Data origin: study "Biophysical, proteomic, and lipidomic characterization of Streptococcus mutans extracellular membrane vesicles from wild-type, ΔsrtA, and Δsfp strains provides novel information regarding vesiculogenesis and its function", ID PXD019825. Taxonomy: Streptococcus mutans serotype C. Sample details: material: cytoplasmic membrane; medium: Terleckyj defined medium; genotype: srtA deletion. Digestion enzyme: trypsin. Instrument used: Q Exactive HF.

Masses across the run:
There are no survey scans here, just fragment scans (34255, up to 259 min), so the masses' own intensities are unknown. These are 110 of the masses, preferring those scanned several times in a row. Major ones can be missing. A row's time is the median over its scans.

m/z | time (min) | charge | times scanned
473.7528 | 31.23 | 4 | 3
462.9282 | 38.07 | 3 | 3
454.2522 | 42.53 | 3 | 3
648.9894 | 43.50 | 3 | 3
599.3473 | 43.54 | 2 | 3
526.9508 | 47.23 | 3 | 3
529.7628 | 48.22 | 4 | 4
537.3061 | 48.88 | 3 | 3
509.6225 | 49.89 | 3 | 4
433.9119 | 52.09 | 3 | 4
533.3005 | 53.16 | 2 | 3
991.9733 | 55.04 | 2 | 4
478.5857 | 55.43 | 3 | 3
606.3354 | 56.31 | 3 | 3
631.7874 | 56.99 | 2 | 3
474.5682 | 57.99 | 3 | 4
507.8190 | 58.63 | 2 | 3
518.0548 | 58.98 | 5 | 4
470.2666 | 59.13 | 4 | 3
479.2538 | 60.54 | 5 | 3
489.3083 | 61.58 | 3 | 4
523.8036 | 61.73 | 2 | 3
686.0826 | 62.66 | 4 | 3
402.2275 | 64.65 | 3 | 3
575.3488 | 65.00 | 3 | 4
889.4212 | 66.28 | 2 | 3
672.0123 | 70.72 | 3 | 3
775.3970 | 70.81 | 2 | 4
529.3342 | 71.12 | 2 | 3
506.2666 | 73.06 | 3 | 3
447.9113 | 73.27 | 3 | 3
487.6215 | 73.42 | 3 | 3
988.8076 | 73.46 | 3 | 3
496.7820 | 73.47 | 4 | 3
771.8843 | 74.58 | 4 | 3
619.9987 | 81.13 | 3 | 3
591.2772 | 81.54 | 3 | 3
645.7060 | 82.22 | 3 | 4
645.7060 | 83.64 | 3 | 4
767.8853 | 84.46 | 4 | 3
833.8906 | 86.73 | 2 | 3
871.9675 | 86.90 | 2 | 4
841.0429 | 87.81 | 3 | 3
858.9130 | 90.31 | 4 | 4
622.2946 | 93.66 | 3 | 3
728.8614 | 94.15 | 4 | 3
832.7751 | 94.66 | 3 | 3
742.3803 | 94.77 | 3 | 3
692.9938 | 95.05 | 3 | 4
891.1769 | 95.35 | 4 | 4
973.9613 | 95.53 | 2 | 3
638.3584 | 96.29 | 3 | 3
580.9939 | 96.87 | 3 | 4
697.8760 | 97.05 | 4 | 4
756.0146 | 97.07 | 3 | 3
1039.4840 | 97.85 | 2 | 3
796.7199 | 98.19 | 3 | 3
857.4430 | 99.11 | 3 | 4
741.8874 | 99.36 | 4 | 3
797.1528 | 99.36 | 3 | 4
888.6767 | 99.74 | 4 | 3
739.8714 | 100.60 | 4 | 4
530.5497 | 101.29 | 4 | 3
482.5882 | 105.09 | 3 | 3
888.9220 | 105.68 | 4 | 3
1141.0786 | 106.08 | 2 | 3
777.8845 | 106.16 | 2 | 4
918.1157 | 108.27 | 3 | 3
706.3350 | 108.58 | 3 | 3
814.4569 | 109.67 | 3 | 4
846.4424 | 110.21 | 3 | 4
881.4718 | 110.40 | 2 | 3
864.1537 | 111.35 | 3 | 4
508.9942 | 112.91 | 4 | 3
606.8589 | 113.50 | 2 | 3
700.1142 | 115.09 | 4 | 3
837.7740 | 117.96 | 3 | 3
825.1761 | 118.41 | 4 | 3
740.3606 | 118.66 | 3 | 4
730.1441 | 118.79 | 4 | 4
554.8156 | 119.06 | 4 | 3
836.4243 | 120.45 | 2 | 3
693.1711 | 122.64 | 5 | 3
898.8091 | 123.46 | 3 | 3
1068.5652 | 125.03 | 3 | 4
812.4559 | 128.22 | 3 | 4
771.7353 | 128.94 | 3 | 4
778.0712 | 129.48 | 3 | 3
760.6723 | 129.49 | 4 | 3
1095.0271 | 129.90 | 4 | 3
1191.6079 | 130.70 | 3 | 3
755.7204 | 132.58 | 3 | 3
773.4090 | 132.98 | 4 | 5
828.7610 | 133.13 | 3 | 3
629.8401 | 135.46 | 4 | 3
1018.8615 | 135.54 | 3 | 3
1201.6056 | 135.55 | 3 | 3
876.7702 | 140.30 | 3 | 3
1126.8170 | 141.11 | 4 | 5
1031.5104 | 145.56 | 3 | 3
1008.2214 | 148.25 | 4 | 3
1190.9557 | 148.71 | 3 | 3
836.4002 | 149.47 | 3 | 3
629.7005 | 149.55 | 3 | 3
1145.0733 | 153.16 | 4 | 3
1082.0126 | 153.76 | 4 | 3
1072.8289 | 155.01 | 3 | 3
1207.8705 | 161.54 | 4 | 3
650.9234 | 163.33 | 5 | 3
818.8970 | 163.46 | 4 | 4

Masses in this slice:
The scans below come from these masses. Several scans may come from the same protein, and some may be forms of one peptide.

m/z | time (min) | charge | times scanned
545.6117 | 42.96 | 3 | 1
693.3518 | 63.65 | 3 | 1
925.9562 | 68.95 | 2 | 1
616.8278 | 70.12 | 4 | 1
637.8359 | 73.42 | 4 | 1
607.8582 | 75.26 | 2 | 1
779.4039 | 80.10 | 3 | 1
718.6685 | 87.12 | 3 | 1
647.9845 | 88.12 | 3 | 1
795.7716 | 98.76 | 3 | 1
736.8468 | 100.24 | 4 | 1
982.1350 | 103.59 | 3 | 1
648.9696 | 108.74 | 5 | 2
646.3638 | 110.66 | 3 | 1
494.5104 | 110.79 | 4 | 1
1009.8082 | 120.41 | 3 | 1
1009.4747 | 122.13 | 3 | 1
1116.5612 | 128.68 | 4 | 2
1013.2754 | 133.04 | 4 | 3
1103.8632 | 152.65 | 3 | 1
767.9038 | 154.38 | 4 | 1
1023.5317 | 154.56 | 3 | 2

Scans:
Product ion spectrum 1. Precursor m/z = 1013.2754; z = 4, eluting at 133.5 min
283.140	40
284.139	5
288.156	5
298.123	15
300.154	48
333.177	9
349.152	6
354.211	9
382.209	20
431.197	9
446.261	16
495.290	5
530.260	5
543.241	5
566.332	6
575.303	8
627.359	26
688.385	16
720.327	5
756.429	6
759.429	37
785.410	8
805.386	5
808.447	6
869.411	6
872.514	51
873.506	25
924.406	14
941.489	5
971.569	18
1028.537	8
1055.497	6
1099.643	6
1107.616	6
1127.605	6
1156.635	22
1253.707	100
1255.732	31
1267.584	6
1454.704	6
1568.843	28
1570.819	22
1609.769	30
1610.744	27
Top hit: SVTSGESFFITQAVSNASDGKLALAPSMPGQVIALELGEK, probability 90%
From: HTH DNA-binding protein (SMU_329, Q8DVY0)
Identified fragments: y3 333.177, y4 446.261, y5 575.303, y6 688.385, y7 759.429, y8 872.514, y9 971.569, y10 1099.643, y11 1156.635, y12 1253.707, y12++ 627.359, y15 1568.843, y37++++ 941.489, b3 288.156, b10 1055.497, b14 1454.704, b6-H2O 543.241, b9-H2O 924.406, b12-NH3 1267.584, int. PGQ 283.140, int. ELG 300.154, int. PGQV 382.209, int. PGQVI 495.290, int. PGQVIA 566.332

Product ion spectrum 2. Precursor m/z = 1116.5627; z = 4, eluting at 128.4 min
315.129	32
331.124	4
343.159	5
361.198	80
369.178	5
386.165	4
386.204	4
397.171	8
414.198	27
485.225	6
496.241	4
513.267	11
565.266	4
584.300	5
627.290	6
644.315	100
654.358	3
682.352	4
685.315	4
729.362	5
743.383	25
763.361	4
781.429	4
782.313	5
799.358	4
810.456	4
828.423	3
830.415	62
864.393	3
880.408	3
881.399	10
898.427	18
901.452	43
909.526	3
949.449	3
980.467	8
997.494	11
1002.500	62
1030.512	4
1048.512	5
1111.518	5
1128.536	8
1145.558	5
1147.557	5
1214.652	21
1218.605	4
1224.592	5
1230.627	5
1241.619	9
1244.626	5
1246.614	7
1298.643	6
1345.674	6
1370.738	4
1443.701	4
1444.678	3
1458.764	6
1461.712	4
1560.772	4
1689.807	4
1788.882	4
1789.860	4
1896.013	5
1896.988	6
Top hit: unidentified

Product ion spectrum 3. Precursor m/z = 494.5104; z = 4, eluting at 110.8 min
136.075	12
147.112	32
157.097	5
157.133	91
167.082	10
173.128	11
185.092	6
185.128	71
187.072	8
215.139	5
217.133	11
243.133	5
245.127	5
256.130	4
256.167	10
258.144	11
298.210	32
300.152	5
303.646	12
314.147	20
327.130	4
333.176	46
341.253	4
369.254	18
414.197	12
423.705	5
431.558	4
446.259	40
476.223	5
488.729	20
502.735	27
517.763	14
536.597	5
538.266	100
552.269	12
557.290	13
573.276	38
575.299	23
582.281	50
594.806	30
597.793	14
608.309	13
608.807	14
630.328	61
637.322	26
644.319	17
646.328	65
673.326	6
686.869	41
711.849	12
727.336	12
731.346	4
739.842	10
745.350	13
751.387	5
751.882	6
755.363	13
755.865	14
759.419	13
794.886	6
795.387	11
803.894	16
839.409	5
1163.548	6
Top hit: unidentified

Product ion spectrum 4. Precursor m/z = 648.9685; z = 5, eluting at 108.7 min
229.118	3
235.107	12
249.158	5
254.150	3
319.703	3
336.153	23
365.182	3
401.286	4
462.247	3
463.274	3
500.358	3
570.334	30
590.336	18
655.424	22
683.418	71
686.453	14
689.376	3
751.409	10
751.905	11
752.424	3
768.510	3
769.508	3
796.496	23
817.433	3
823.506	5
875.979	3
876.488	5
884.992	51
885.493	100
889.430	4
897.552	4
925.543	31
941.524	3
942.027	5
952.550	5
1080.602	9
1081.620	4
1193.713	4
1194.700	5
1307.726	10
Top hit: VRLSNLIEVTAYIPGIGHNLQEHSVVLIR, probability 99%
From: Small ribosomal subunit protein uS12 (rpsL, P59167)
Identified fragments: y3 401.286, y4 500.358, y6 686.453, y7 823.506, y8 952.550, y9 1080.602, y10 1193.713, y11 1307.726, y13++ 751.409, y16++ 884.992, y16+++ 590.336, y17++ 941.524, b5 570.334, b6 683.418, b7 796.496, b8 925.543, b8++ 463.274, y16-H2O++ 875.979, y16-NH3++ 876.488, a6 655.424, a7 768.510, a8 897.552, int. EV 229.118, int. AY 235.107, int. TAY 336.153, int. PGIGH 462.247, y13++ iso1 751.905, y16++ iso1 885.493, y17++ iso1 942.027

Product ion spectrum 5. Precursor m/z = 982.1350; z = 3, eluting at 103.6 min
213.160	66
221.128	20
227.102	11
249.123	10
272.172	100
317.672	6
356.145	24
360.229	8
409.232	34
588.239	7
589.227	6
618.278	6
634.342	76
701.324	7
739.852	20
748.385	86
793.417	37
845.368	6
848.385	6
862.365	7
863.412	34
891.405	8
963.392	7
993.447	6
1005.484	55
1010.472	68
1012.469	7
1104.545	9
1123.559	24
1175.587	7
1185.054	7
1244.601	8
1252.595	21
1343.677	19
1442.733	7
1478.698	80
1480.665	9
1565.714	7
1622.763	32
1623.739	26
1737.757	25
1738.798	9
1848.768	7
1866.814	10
Top hit: VIFTDGGQFLEDGSPEEIFDNPQHPR, probability 90%
From: Amino acid ABC transporter ATP-binding protein (IGS65_004090, A0AAX1K593)
Identified fragments: y2 272.172, y3 409.232, y5 634.342, y5++ 317.672, y6 748.385, y7 863.412, y8 1010.472, y9 1123.559, y10 1252.595, y12 1478.698, y12++ 739.852, y13 1565.714, y14 1622.763, y15 1737.757, y16 1866.814, y21++ 1185.054, b2 213.160, b3 360.229, y8-NH3 993.447, int. FT-CO 221.128, int. PE 227.102, int. FT 249.123, int. PEE 356.145

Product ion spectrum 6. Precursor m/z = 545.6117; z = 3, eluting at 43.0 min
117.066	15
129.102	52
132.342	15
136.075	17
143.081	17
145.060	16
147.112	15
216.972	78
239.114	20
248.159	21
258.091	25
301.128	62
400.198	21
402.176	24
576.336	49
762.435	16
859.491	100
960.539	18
Top hit: GSMVYHTPSVTLNTK, probability 99%
From: HTH DNA-binding protein (SMU_329, Q8DVY0)
Identified fragments: y1 147.112, y2 248.159, y5 576.336, y7 762.435, y8 859.491, y9 960.539, b2 145.060, y1-H2O 129.102, b3-H2O 258.091, a2 117.066, int. HT 239.114, int. YH 301.128, int. VYH 400.198, int. YHT 402.176, Y immonium 136.075

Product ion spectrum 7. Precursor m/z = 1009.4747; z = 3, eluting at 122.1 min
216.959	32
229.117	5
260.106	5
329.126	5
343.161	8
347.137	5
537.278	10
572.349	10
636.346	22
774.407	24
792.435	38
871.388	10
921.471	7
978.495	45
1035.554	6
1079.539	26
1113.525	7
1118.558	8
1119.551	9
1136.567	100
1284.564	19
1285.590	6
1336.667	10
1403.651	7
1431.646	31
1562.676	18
Top hit: DLNYDIHLENGFMQSIGTGEGVVNTFR, probability 90%
From: HTH DNA-binding protein (SMU_329, Q8DVY0)
Identified fragments: y4 537.278, y5 636.346, y7 792.435, y8 921.471, y9 978.495, y10 1079.539, y11 1136.567, y13 1336.667, b2 229.117, b3 343.161, b7 871.388, b9 1113.525, b11 1284.564, b12 1431.646, b13 1562.676, y7-H2O 774.407, y11-H2O 1118.558, y11-NH3 1119.551, a12 1403.651, int. MQ 260.106, int. MQS-H2O 329.126, int. MQS 347.137

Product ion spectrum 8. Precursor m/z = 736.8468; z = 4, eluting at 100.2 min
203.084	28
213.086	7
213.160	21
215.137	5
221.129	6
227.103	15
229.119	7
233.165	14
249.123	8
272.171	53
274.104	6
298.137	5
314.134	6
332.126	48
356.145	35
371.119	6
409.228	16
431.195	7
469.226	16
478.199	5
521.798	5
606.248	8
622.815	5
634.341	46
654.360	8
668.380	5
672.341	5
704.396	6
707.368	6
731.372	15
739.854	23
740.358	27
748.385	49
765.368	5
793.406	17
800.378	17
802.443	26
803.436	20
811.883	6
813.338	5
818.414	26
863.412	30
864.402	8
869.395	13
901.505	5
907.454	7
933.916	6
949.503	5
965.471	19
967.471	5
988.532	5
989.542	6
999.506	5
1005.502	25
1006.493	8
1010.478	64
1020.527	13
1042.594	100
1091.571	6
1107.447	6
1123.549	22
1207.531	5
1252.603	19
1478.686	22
Same neutral mass as scan 5, at another charge, but 3 min earlier. Recurring here: that scan's y3, y5, y6, y7, y8, y10, y12 and y12++.
Top hit: VIFTDGGQFLEDGSPEEIFDNPQHPR, probability 99%
From: Amino acid ABC transporter ATP-binding protein (IGS65_004090, A0AAX1K593)
Identified fragments: y2 272.171, y3 409.228, y5 634.341, y6 748.385, y7 863.412, y8 1010.478, y10 1252.603, y12 1478.686, y12++ 739.854, y14++ 811.883, y15++ 869.395, y16++ 933.916, b2 213.160, b9 965.471, b7-H2O 672.341, int. FT-CO 221.129, int. PE 227.103, int. FT 249.123, int. TDG 274.104, int. SPE 314.134, int. PEE 356.145, int. PEEI 469.226, y12++ iso1 740.358

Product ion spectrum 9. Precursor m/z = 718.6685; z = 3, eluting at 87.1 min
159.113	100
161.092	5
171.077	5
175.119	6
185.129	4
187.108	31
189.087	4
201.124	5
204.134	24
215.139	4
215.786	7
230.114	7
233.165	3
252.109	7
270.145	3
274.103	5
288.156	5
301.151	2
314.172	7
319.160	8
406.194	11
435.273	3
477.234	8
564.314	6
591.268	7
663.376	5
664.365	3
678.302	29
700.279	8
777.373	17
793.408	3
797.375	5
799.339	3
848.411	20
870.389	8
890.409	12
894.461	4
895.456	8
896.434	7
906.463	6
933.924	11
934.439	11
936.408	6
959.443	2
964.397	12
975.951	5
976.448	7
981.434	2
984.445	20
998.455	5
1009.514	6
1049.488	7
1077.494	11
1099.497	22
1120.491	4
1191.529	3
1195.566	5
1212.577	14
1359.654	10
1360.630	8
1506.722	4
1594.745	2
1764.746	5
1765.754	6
Top hit: no peptide assigned

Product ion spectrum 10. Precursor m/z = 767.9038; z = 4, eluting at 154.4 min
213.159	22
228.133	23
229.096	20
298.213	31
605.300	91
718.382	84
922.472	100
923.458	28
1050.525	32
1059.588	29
Top hit: GTGEIYVQSLNLQQFAGVLQGFITNTNR, probability 60%; alternatively other, probability 40%
From: HTH DNA-binding protein (SMU_329, Q8DVY0), if the peptide is right
Identified fragments: y5 605.300, y6 718.382, y8 922.472, y9 1050.525, int. VL 213.159, int. VQ 228.133

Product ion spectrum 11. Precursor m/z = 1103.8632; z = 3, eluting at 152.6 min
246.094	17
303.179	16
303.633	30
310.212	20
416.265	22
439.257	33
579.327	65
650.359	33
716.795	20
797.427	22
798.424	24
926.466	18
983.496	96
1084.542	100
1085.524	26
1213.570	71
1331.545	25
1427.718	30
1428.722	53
Top hit: MNYSIDSNMQFPLVEITLETGEFAYIQR, probability 90%
From: HTH DNA-binding protein (SMU_329, Q8DVY0)
Identified fragments: y2 303.179, y3 416.265, y4 579.327, y5 650.359, y6 797.427, y7 926.466, y8 983.496, y9 1084.542, y10 1213.570, y12 1427.718, b2 246.094, b11 1331.545, int. PLV 310.212, int. PLVE 439.257, y12 iso1 1428.722

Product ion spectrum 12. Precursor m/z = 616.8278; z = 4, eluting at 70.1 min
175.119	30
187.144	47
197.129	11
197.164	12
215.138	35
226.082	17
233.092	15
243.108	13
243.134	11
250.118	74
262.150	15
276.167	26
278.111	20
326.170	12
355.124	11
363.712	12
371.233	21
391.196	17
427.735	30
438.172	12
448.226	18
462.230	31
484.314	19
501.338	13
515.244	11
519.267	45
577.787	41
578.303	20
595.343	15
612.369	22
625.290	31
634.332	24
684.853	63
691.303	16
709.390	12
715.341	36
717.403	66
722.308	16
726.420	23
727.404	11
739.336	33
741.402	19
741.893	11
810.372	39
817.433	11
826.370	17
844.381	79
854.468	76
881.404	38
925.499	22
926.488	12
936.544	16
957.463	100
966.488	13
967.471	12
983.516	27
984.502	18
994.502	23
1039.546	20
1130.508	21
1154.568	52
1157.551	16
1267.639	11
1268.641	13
Top hit: KIELQNQEITIDNAHVVAWSR, probability 99%
From: HTH DNA-binding protein (SMU_329, Q8DVY0)
Identified fragments: y1 175.119, y2 262.150, y3 448.226, y4 519.267, y6 717.403, y8 925.499, y9 1039.546, y10 1154.568, y10++ 577.787, y11 1267.639, y11++ 634.332, y12++ 684.853, y13++ 741.402, b3 371.233, b4 484.314, b5 612.369, b6 726.420, b6++ 363.712, b7 854.468, b7++ 427.735, b8 983.516, b5-NH3 595.343, b6-NH3 709.390, b8-NH3 966.488, int. IT-CO 187.144, int. IT-H2O 197.129, int. IT 215.138, int. QN 243.108, int. IE 243.134, int. DNAH 438.172, y11 iso1 1268.641

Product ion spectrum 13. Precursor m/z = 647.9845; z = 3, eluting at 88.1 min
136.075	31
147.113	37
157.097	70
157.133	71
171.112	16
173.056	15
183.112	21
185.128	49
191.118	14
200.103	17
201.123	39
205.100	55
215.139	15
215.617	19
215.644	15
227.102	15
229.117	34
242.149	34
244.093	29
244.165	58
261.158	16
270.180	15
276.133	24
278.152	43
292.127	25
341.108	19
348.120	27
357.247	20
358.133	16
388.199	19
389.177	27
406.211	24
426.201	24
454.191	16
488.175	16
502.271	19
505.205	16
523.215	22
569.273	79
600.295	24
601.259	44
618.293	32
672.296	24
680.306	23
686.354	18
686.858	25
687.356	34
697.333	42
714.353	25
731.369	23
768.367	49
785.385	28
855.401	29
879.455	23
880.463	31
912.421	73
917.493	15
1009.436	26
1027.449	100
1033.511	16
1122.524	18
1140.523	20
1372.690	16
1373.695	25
Top hit: LNDGAFLALDGSAQYQMK, probability 98%
From: HTH DNA-binding protein (SMU_329, Q8DVY0)
Identified fragments: y1 147.113, y2 278.152, y3 406.211, y4 569.273, y5 697.333, y6 768.367, y7 855.401, y8 912.421, y9 1027.449, y10 1140.523, b6 618.293, b7 731.369, y3-H2O 388.199, y5-NH3 680.306, y9-H2O 1009.436, y10-H2O 1122.524, b5-NH3 454.191, b6-NH3 601.259, b8-NH3 785.385, int. LA-CO 157.133, int. DG 173.056, int. LA 185.128, int. AQ 200.103, int. LD-CO 201.123, int. LD 229.117, int. DGA 244.093, int. FL 261.158, int. GAF 276.133, int. QY 292.127, int. NDGA 358.133, Y immonium 136.075

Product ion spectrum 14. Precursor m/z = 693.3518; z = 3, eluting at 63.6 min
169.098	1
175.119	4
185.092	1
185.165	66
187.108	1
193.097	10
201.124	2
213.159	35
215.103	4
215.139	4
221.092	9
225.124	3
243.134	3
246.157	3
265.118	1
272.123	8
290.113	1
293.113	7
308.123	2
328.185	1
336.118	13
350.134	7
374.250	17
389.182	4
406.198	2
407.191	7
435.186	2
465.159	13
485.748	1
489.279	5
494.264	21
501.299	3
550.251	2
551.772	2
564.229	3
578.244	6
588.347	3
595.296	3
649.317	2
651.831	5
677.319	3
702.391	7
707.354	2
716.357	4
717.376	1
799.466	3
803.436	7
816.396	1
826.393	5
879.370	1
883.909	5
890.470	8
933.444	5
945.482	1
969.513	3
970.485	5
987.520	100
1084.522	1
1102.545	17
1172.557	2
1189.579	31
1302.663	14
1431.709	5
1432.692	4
Top hit: VIVDGYELSDPSTNVDKAR, probability 99%
From: Amino acid ABC transporter ATP-binding protein (IGS65_004090, A0AAX1K593)
Identified fragments: y1 175.119, y2 246.157, y3 374.250, y4 489.279, y5 588.347, y6 702.391, y7 803.436, y8 890.470, y9 987.520, y9++ 494.264, y10 1102.545, y10++ 551.772, y11 1189.579, y11++ 595.296, y12 1302.663, y12++ 651.831, y13 1431.709, y13++ 716.357, y15++ 826.393, y16++ 883.909, y17++ 933.444, b2 213.159, y9-H2O 969.513, y9-NH3 970.485, y9-NH3++ 485.748, y10-H2O 1084.522, y11-NH3 1172.557, y13-H2O++ 707.354, a2 185.165, int. PS 185.092, int. VD-CO 187.108, int. GY-CO 193.097, int. LS 201.124, int. VD 215.103, int. EL-CO 215.139, int. GY 221.092, int. EL-H2O 225.124, int. EL 243.134, int. YE-CO 265.118, int. VDG 272.123, int. YE 293.113, int. IVD 328.185, int. DGY 336.118, int. GYE 350.134, int. YEL 406.198, int. VDGY 435.186, int. DGYE 465.159

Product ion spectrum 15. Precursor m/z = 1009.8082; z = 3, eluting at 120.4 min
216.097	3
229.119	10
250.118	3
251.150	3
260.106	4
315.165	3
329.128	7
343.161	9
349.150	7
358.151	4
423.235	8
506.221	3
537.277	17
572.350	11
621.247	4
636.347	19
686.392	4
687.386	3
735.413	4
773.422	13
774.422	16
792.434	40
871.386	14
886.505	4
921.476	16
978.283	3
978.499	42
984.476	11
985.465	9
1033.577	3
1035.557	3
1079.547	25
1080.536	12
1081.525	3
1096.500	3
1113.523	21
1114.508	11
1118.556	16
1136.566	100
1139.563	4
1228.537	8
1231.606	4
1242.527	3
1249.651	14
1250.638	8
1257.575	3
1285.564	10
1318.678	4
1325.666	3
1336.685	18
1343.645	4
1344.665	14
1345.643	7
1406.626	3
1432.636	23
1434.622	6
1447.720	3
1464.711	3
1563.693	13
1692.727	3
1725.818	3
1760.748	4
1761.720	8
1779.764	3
Against scan 7, this peptide measures about 1.00 Da heavier. Recurring here: that scan's y4, y5, y7, y8, y9, y10, y11 and y13. Shifted by that mass: scan 7's b11 to 1285.564, b12 to 1432.636, b13 to 1563.693.
Top hit: DLNYDIHLEN[+0.9840]GFMQSIGTGEGVVNTFR, probability 95%
From: HTH DNA-binding protein (SMU_329, Q8DVY0)
Identified fragments: y3 423.235, y4 537.277, y5 636.347, y6 735.413, y7 792.434, y8 921.476, y9 978.499, y10 1079.547, y11 1136.566, y12 1249.651, y13 1336.685, b2 229.119, b3 343.161, b4 506.221, b5 621.247, b7 871.386, b8 984.476, b9 1113.523, b10 1228.537, b11 1285.564, b12 1432.636, b13 1563.693, y7-H2O 774.422, y11-H2O 1118.556, y13-H2O 1318.678, y14-NH3 1447.720, y16-NH3 1725.818, b9-NH3 1096.500, b15-H2O 1760.748, b15-NH3 1761.720, a3 315.165, a11 1257.575, int. QS 216.097, int. IH 251.150, int. MQ 260.106

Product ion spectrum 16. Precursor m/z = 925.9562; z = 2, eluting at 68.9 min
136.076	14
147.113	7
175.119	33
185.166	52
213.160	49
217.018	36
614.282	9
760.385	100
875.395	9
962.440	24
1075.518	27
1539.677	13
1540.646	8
Compared with scan 14, this peptide measures about 227.14 Da lighter. The peaks in common include that scan's b2. Shifted by that mass: scan 14's y3 to 147.113 (y1 here), y9 to 760.385 (y7 here), y10 to 875.395 (y8 here), y11 to 962.440 (y9 here), y12 to 1075.518 (y10 here).
Top hit: VIVDGYELSDPSTNVDK, probability 90%
From: Amino acid ABC transporter ATP-binding protein (IGS65_004090, A0AAX1K593)
Identified fragments: y1 147.113, y7 760.385, y8 875.395, y9 962.440, y10 1075.518, y14 1539.677, b2 213.160, a2 185.166, Y immonium 136.076

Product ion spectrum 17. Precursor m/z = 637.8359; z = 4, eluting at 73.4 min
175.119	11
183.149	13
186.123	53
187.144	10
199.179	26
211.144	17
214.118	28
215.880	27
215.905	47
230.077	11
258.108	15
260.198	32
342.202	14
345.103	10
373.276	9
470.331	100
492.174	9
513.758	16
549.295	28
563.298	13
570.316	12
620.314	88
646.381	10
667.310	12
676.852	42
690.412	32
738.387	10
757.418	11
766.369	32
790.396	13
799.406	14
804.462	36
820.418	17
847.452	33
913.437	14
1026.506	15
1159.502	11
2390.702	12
Top hit: NVIYRHENVNLTSGFNGYPLLK, probability 99%
From: VTC domain-containing protein (SMU_1945, Q8DS84)
Identified fragments: y2 260.198, y3 373.276, y3++ 187.144, y4 470.331, y6 690.412, y7 804.462, b2 214.118, b8 1026.506, b8++ 513.758, b9++ 563.298, b10++ 620.314, b11++ 676.852, b14++ 799.406, b14-H2O++ 790.396, a2 186.123, int. PL-CO 183.149, int. PL 211.144, int. IYRH 570.316

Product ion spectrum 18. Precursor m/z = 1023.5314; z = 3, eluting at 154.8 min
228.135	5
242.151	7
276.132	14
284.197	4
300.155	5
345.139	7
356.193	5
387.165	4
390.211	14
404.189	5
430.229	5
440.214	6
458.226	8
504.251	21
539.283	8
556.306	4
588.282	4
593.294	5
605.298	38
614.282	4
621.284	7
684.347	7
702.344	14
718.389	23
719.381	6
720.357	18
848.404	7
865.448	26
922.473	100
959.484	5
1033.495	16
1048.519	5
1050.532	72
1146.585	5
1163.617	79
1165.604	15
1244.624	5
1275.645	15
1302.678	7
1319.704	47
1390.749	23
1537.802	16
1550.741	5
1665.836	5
Top hit: GTGEIYVQSLNLQQFAGVLQGFITNTNR, probability 99%
From: HTH DNA-binding protein (SMU_329, Q8DVY0)
Identified fragments: y3 390.211, y4 504.251, y5 605.298, y6 718.389, y7 865.448, y8 922.473, y9 1050.532, y10 1163.617, y12 1319.704, y13 1390.749, y14 1537.802, b4 345.139, b5 458.226, b6 621.284, b7 720.357, b8 848.404, b10 1048.519, b12 1275.645, y5-NH3 588.282, y9-NH3 1033.495, y10-NH3 1146.585, y12-NH3 1302.678, b5-H2O 440.214, b7-H2O 702.344, a5 430.229, a6 593.294, int. VQ 228.135, int. LQ 242.151, int. QF 276.132, int. GEI 300.155, int. NLQ 356.193, int. QQF 404.189

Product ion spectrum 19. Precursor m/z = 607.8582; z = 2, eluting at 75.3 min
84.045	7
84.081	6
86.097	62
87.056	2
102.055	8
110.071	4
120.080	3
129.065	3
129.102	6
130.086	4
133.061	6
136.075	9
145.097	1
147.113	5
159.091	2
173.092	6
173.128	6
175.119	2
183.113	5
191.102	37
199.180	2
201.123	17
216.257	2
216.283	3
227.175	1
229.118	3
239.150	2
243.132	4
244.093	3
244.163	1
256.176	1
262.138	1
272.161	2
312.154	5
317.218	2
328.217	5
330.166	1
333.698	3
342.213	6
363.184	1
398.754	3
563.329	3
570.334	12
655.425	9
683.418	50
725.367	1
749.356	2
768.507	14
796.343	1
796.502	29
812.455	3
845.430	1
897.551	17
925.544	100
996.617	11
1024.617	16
Relative to scan 4, this peptide measures about 2026.10 Da lighter. The peaks in common include that scan's b5, b6, b7 and b8.
Top hit: VRLSNLIEVTA, probability 99%
From: Small ribosomal subunit protein uS12 (rpsL, P59167)
Identified fragments: y2 191.102, b2 256.176, b5 570.334, b6 683.418, b6++ 342.213, b7 796.502, b7++ 398.754, b8 925.544, b9 1024.617, b10++ 563.329, y2-H2O 173.092, y3-H2O 272.161, b2-NH3 239.150, b6-NH3++ 333.698, a6 655.425, a7 768.507, a8 897.551, a9 996.617, int. LS-CO 173.128, int. LS-H2O 183.113, int. LI-CO 199.180, int. LS 201.123, int. LI 227.175, int. EV 229.118, int. IE 243.132, int. EVT-H2O 312.154, int. EVT 330.166, E-H2O immonium 84.045, L/I immonium 86.097, N immonium 87.056, E immonium 102.055

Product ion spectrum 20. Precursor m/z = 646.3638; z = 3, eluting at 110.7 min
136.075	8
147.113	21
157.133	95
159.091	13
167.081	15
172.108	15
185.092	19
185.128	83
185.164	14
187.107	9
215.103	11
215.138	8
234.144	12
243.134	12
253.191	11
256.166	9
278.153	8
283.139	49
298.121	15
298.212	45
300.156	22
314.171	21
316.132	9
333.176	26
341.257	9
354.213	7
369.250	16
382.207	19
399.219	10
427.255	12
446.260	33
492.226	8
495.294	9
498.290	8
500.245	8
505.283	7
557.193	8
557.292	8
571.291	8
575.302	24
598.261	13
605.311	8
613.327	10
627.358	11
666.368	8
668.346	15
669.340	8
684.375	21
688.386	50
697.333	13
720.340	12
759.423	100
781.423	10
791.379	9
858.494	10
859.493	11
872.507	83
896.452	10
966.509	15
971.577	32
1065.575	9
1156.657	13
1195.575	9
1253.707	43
Compared with scan 1, this peptide measures about 2113.00 Da lighter. Shared peaks include scan 1's y5, y6, y7, y8, y9, y11, y12 and y12++.
Top hit: LALAPSMPGQVIALELGEK, probability 99%
From: HTH DNA-binding protein (SMU_329, Q8DVY0)
Identified fragments: y1 147.113, y3 333.176, y4 446.260, y5 575.302, y6 688.386, y7 759.423, y8 872.507, y9 971.577, y11 1156.657, y12 1253.707, y12++ 627.358, b2 185.128, b3 298.212, b4 369.250, b7 684.375, b8 781.423, b10 966.509, b11 1065.575, y5-H2O 557.292, b7-H2O 666.368, a2 157.133, a4 341.257, int. PS-H2O 167.081, int. PS 185.092, int. LE-CO 215.138, int. LE 243.134, int. ALA 256.166, int. PGQ 283.139, int. PSM-H2O 298.121, int. ELG 300.156, int. ALE 314.171, int. PSM 316.132, int. PGQV 382.207, int. IALE 427.255, int. PGQVI 495.294, int. PSMPGQ 598.261

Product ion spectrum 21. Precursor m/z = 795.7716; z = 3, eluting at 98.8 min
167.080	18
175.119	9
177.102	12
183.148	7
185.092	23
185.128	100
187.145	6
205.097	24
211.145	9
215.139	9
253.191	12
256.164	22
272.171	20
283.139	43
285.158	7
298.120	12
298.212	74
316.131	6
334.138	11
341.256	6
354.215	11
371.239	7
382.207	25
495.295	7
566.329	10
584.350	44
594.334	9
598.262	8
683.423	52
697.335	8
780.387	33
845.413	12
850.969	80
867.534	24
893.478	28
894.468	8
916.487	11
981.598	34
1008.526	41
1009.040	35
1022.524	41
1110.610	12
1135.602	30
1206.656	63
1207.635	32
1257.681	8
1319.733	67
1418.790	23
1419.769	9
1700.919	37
Top hit: LALAPSMPGQVIALELGEKQYR via the M+1 peak, probability 99%
From: HTH DNA-binding protein (SMU_329, Q8DVY0)
Identified fragments: y1 175.119, y4 594.334, y6 780.387, y7 893.478, y8 1022.524, y9 1135.602, y10 1206.656, y11 1319.733, y12 1418.790, y15 1700.919, y15++ 850.969, y16++ 916.487, y18++ 1008.526, b2 185.128, b3 298.212, int. PS-H2O 167.080, int. PS 185.092, int. ALA 256.164, int. PGQ 283.139, int. PSM-H2O 298.120, int. PSM 316.131, int. PGQV 382.207, int. PGQVI 495.295, int. PGQVIA 566.329, int. PSMPGQ 598.262

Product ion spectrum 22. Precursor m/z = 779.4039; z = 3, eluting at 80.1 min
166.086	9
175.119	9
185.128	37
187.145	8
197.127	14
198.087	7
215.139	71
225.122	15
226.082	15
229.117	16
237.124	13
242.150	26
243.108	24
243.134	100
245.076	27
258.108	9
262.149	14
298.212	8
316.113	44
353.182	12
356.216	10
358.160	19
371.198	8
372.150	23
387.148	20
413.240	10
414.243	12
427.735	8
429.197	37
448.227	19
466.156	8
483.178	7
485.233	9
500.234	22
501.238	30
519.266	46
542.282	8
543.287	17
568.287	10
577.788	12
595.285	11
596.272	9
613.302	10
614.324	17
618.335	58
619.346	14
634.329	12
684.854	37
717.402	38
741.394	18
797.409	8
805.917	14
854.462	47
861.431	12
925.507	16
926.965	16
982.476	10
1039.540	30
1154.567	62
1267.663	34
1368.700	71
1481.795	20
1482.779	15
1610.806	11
Compared with scan 12, the neutral mass is about 128.09 Da lighter. The peaks in common include that scan's y6, y8, y9, y10, y10++, y11++, y12++ and y13++. Moved by the same mass: that scan's b3 to 243.134 (b2 here), b4 to 356.216 (b3 here).
Top hit: IELQNQEITIDNAHVVAWSR, probability 99%
From: HTH DNA-binding protein (SMU_329, Q8DVY0)
Identified fragments: y1 175.119, y2 262.149, y3 448.227, y4 519.266, y5 618.335, y6 717.402, y7 854.462, y7++ 427.735, y8 925.507, y9 1039.540, y10 1154.567, y10++ 577.788, y11++ 634.329, y12 1368.700, y12++ 684.854, y13 1481.795, y13++ 741.394, y14++ 805.917, y16++ 926.965, b2 243.134, b3 356.216, y14-NH3++ 797.409, y15-NH3++ 861.431, y17-NH3++ 982.476, b2-H2O 225.122, a2 215.139, int. ID 229.117, int. LQ 242.150, int. QN 243.108, int. QE 258.108, int. NQE 372.150, int. ELQN 485.233

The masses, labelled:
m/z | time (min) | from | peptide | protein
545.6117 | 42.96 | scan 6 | GSMVYHTPSVTLNTK | HTH DNA-binding protein (Q8DVY0)
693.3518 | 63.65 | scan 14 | VIVDGYELSDPSTNVDKAR | Amino acid ABC transporter ATP-binding protein (A0AAX1K593)
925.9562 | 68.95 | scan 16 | VIVDGYELSDPSTNVDK | Amino acid ABC transporter ATP-binding protein (A0AAX1K593)
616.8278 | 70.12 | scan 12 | KIELQNQEITIDNAHVVAWSR | HTH DNA-binding protein (Q8DVY0)
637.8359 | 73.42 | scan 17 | NVIYRHENVNLTSGFNGYPLLK | VTC domain-containing protein (Q8DS84)
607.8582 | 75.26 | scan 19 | VRLSNLIEVTA | rpsL
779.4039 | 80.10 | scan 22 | IELQNQEITIDNAHVVAWSR | HTH DNA-binding protein (Q8DVY0)
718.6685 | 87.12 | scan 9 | unknown | -
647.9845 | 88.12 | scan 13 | LNDGAFLALDGSAQYQMK | HTH DNA-binding protein (Q8DVY0)
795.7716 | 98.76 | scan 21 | LALAPSMPGQVIALELGEKQYR via the M+1 peak | HTH DNA-binding protein (Q8DVY0)
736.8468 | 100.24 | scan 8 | VIFTDGGQFLEDGSPEEIFDNPQHPR | Amino acid ABC transporter ATP-binding protein (A0AAX1K593)
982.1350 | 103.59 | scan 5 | VIFTDGGQFLEDGSPEEIFDNPQHPR | Amino acid ABC transporter ATP-binding protein (A0AAX1K593)
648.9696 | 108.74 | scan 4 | VRLSNLIEVTAYIPGIGHNLQEHSVVLIR | rpsL
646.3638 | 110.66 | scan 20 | LALAPSMPGQVIALELGEK | HTH DNA-binding protein (Q8DVY0)
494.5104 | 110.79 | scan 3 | unknown | -
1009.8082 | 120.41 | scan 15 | DLNYDIHLEN[+0.9840]GFMQSIGTGEGVVNTFR | HTH DNA-binding protein (Q8DVY0)
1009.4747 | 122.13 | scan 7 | DLNYDIHLENGFMQSIGTGEGVVNTFR | HTH DNA-binding protein (Q8DVY0)
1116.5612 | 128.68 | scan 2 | unknown | -
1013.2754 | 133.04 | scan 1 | SVTSGESFFITQAVSNASDGKLALAPSMPGQVIALELGEK | HTH DNA-binding protein (Q8DVY0)
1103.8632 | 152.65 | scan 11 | MNYSIDSNMQFPLVEITLETGEFAYIQR | HTH DNA-binding protein (Q8DVY0)
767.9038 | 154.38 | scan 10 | GTGEIYVQSLNLQQFAGVLQGFITNTNR (uncertain) | HTH DNA-binding protein (Q8DVY0), if the peptide is right
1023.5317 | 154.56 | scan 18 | GTGEIYVQSLNLQQFAGVLQGFITNTNR | HTH DNA-binding protein (Q8DVY0)

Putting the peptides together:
- Scans 1, 6, 7, 11, 12, 13, 15, 18, 20, 21 and 22: 10 peptides of HTH DNA-binding protein (SMU_329, Q8DVY0). These scans cover residues 6-48, 66-126 and 162-237 of its 237 residues. Scan 10 may belong here too.
- Scans 4 and 19: 2 peptides of Small ribosomal subunit protein uS12 (rpsL, P59167). These scans cover residues 68-96 of its 137 residues.
- Scans 5, 8, 14 and 16: 3 peptides of Amino acid ABC transporter ATP-binding protein (IGS65_004090, A0AAX1K593). These scans cover residues 62-80 and 210-235 of its 246 residues.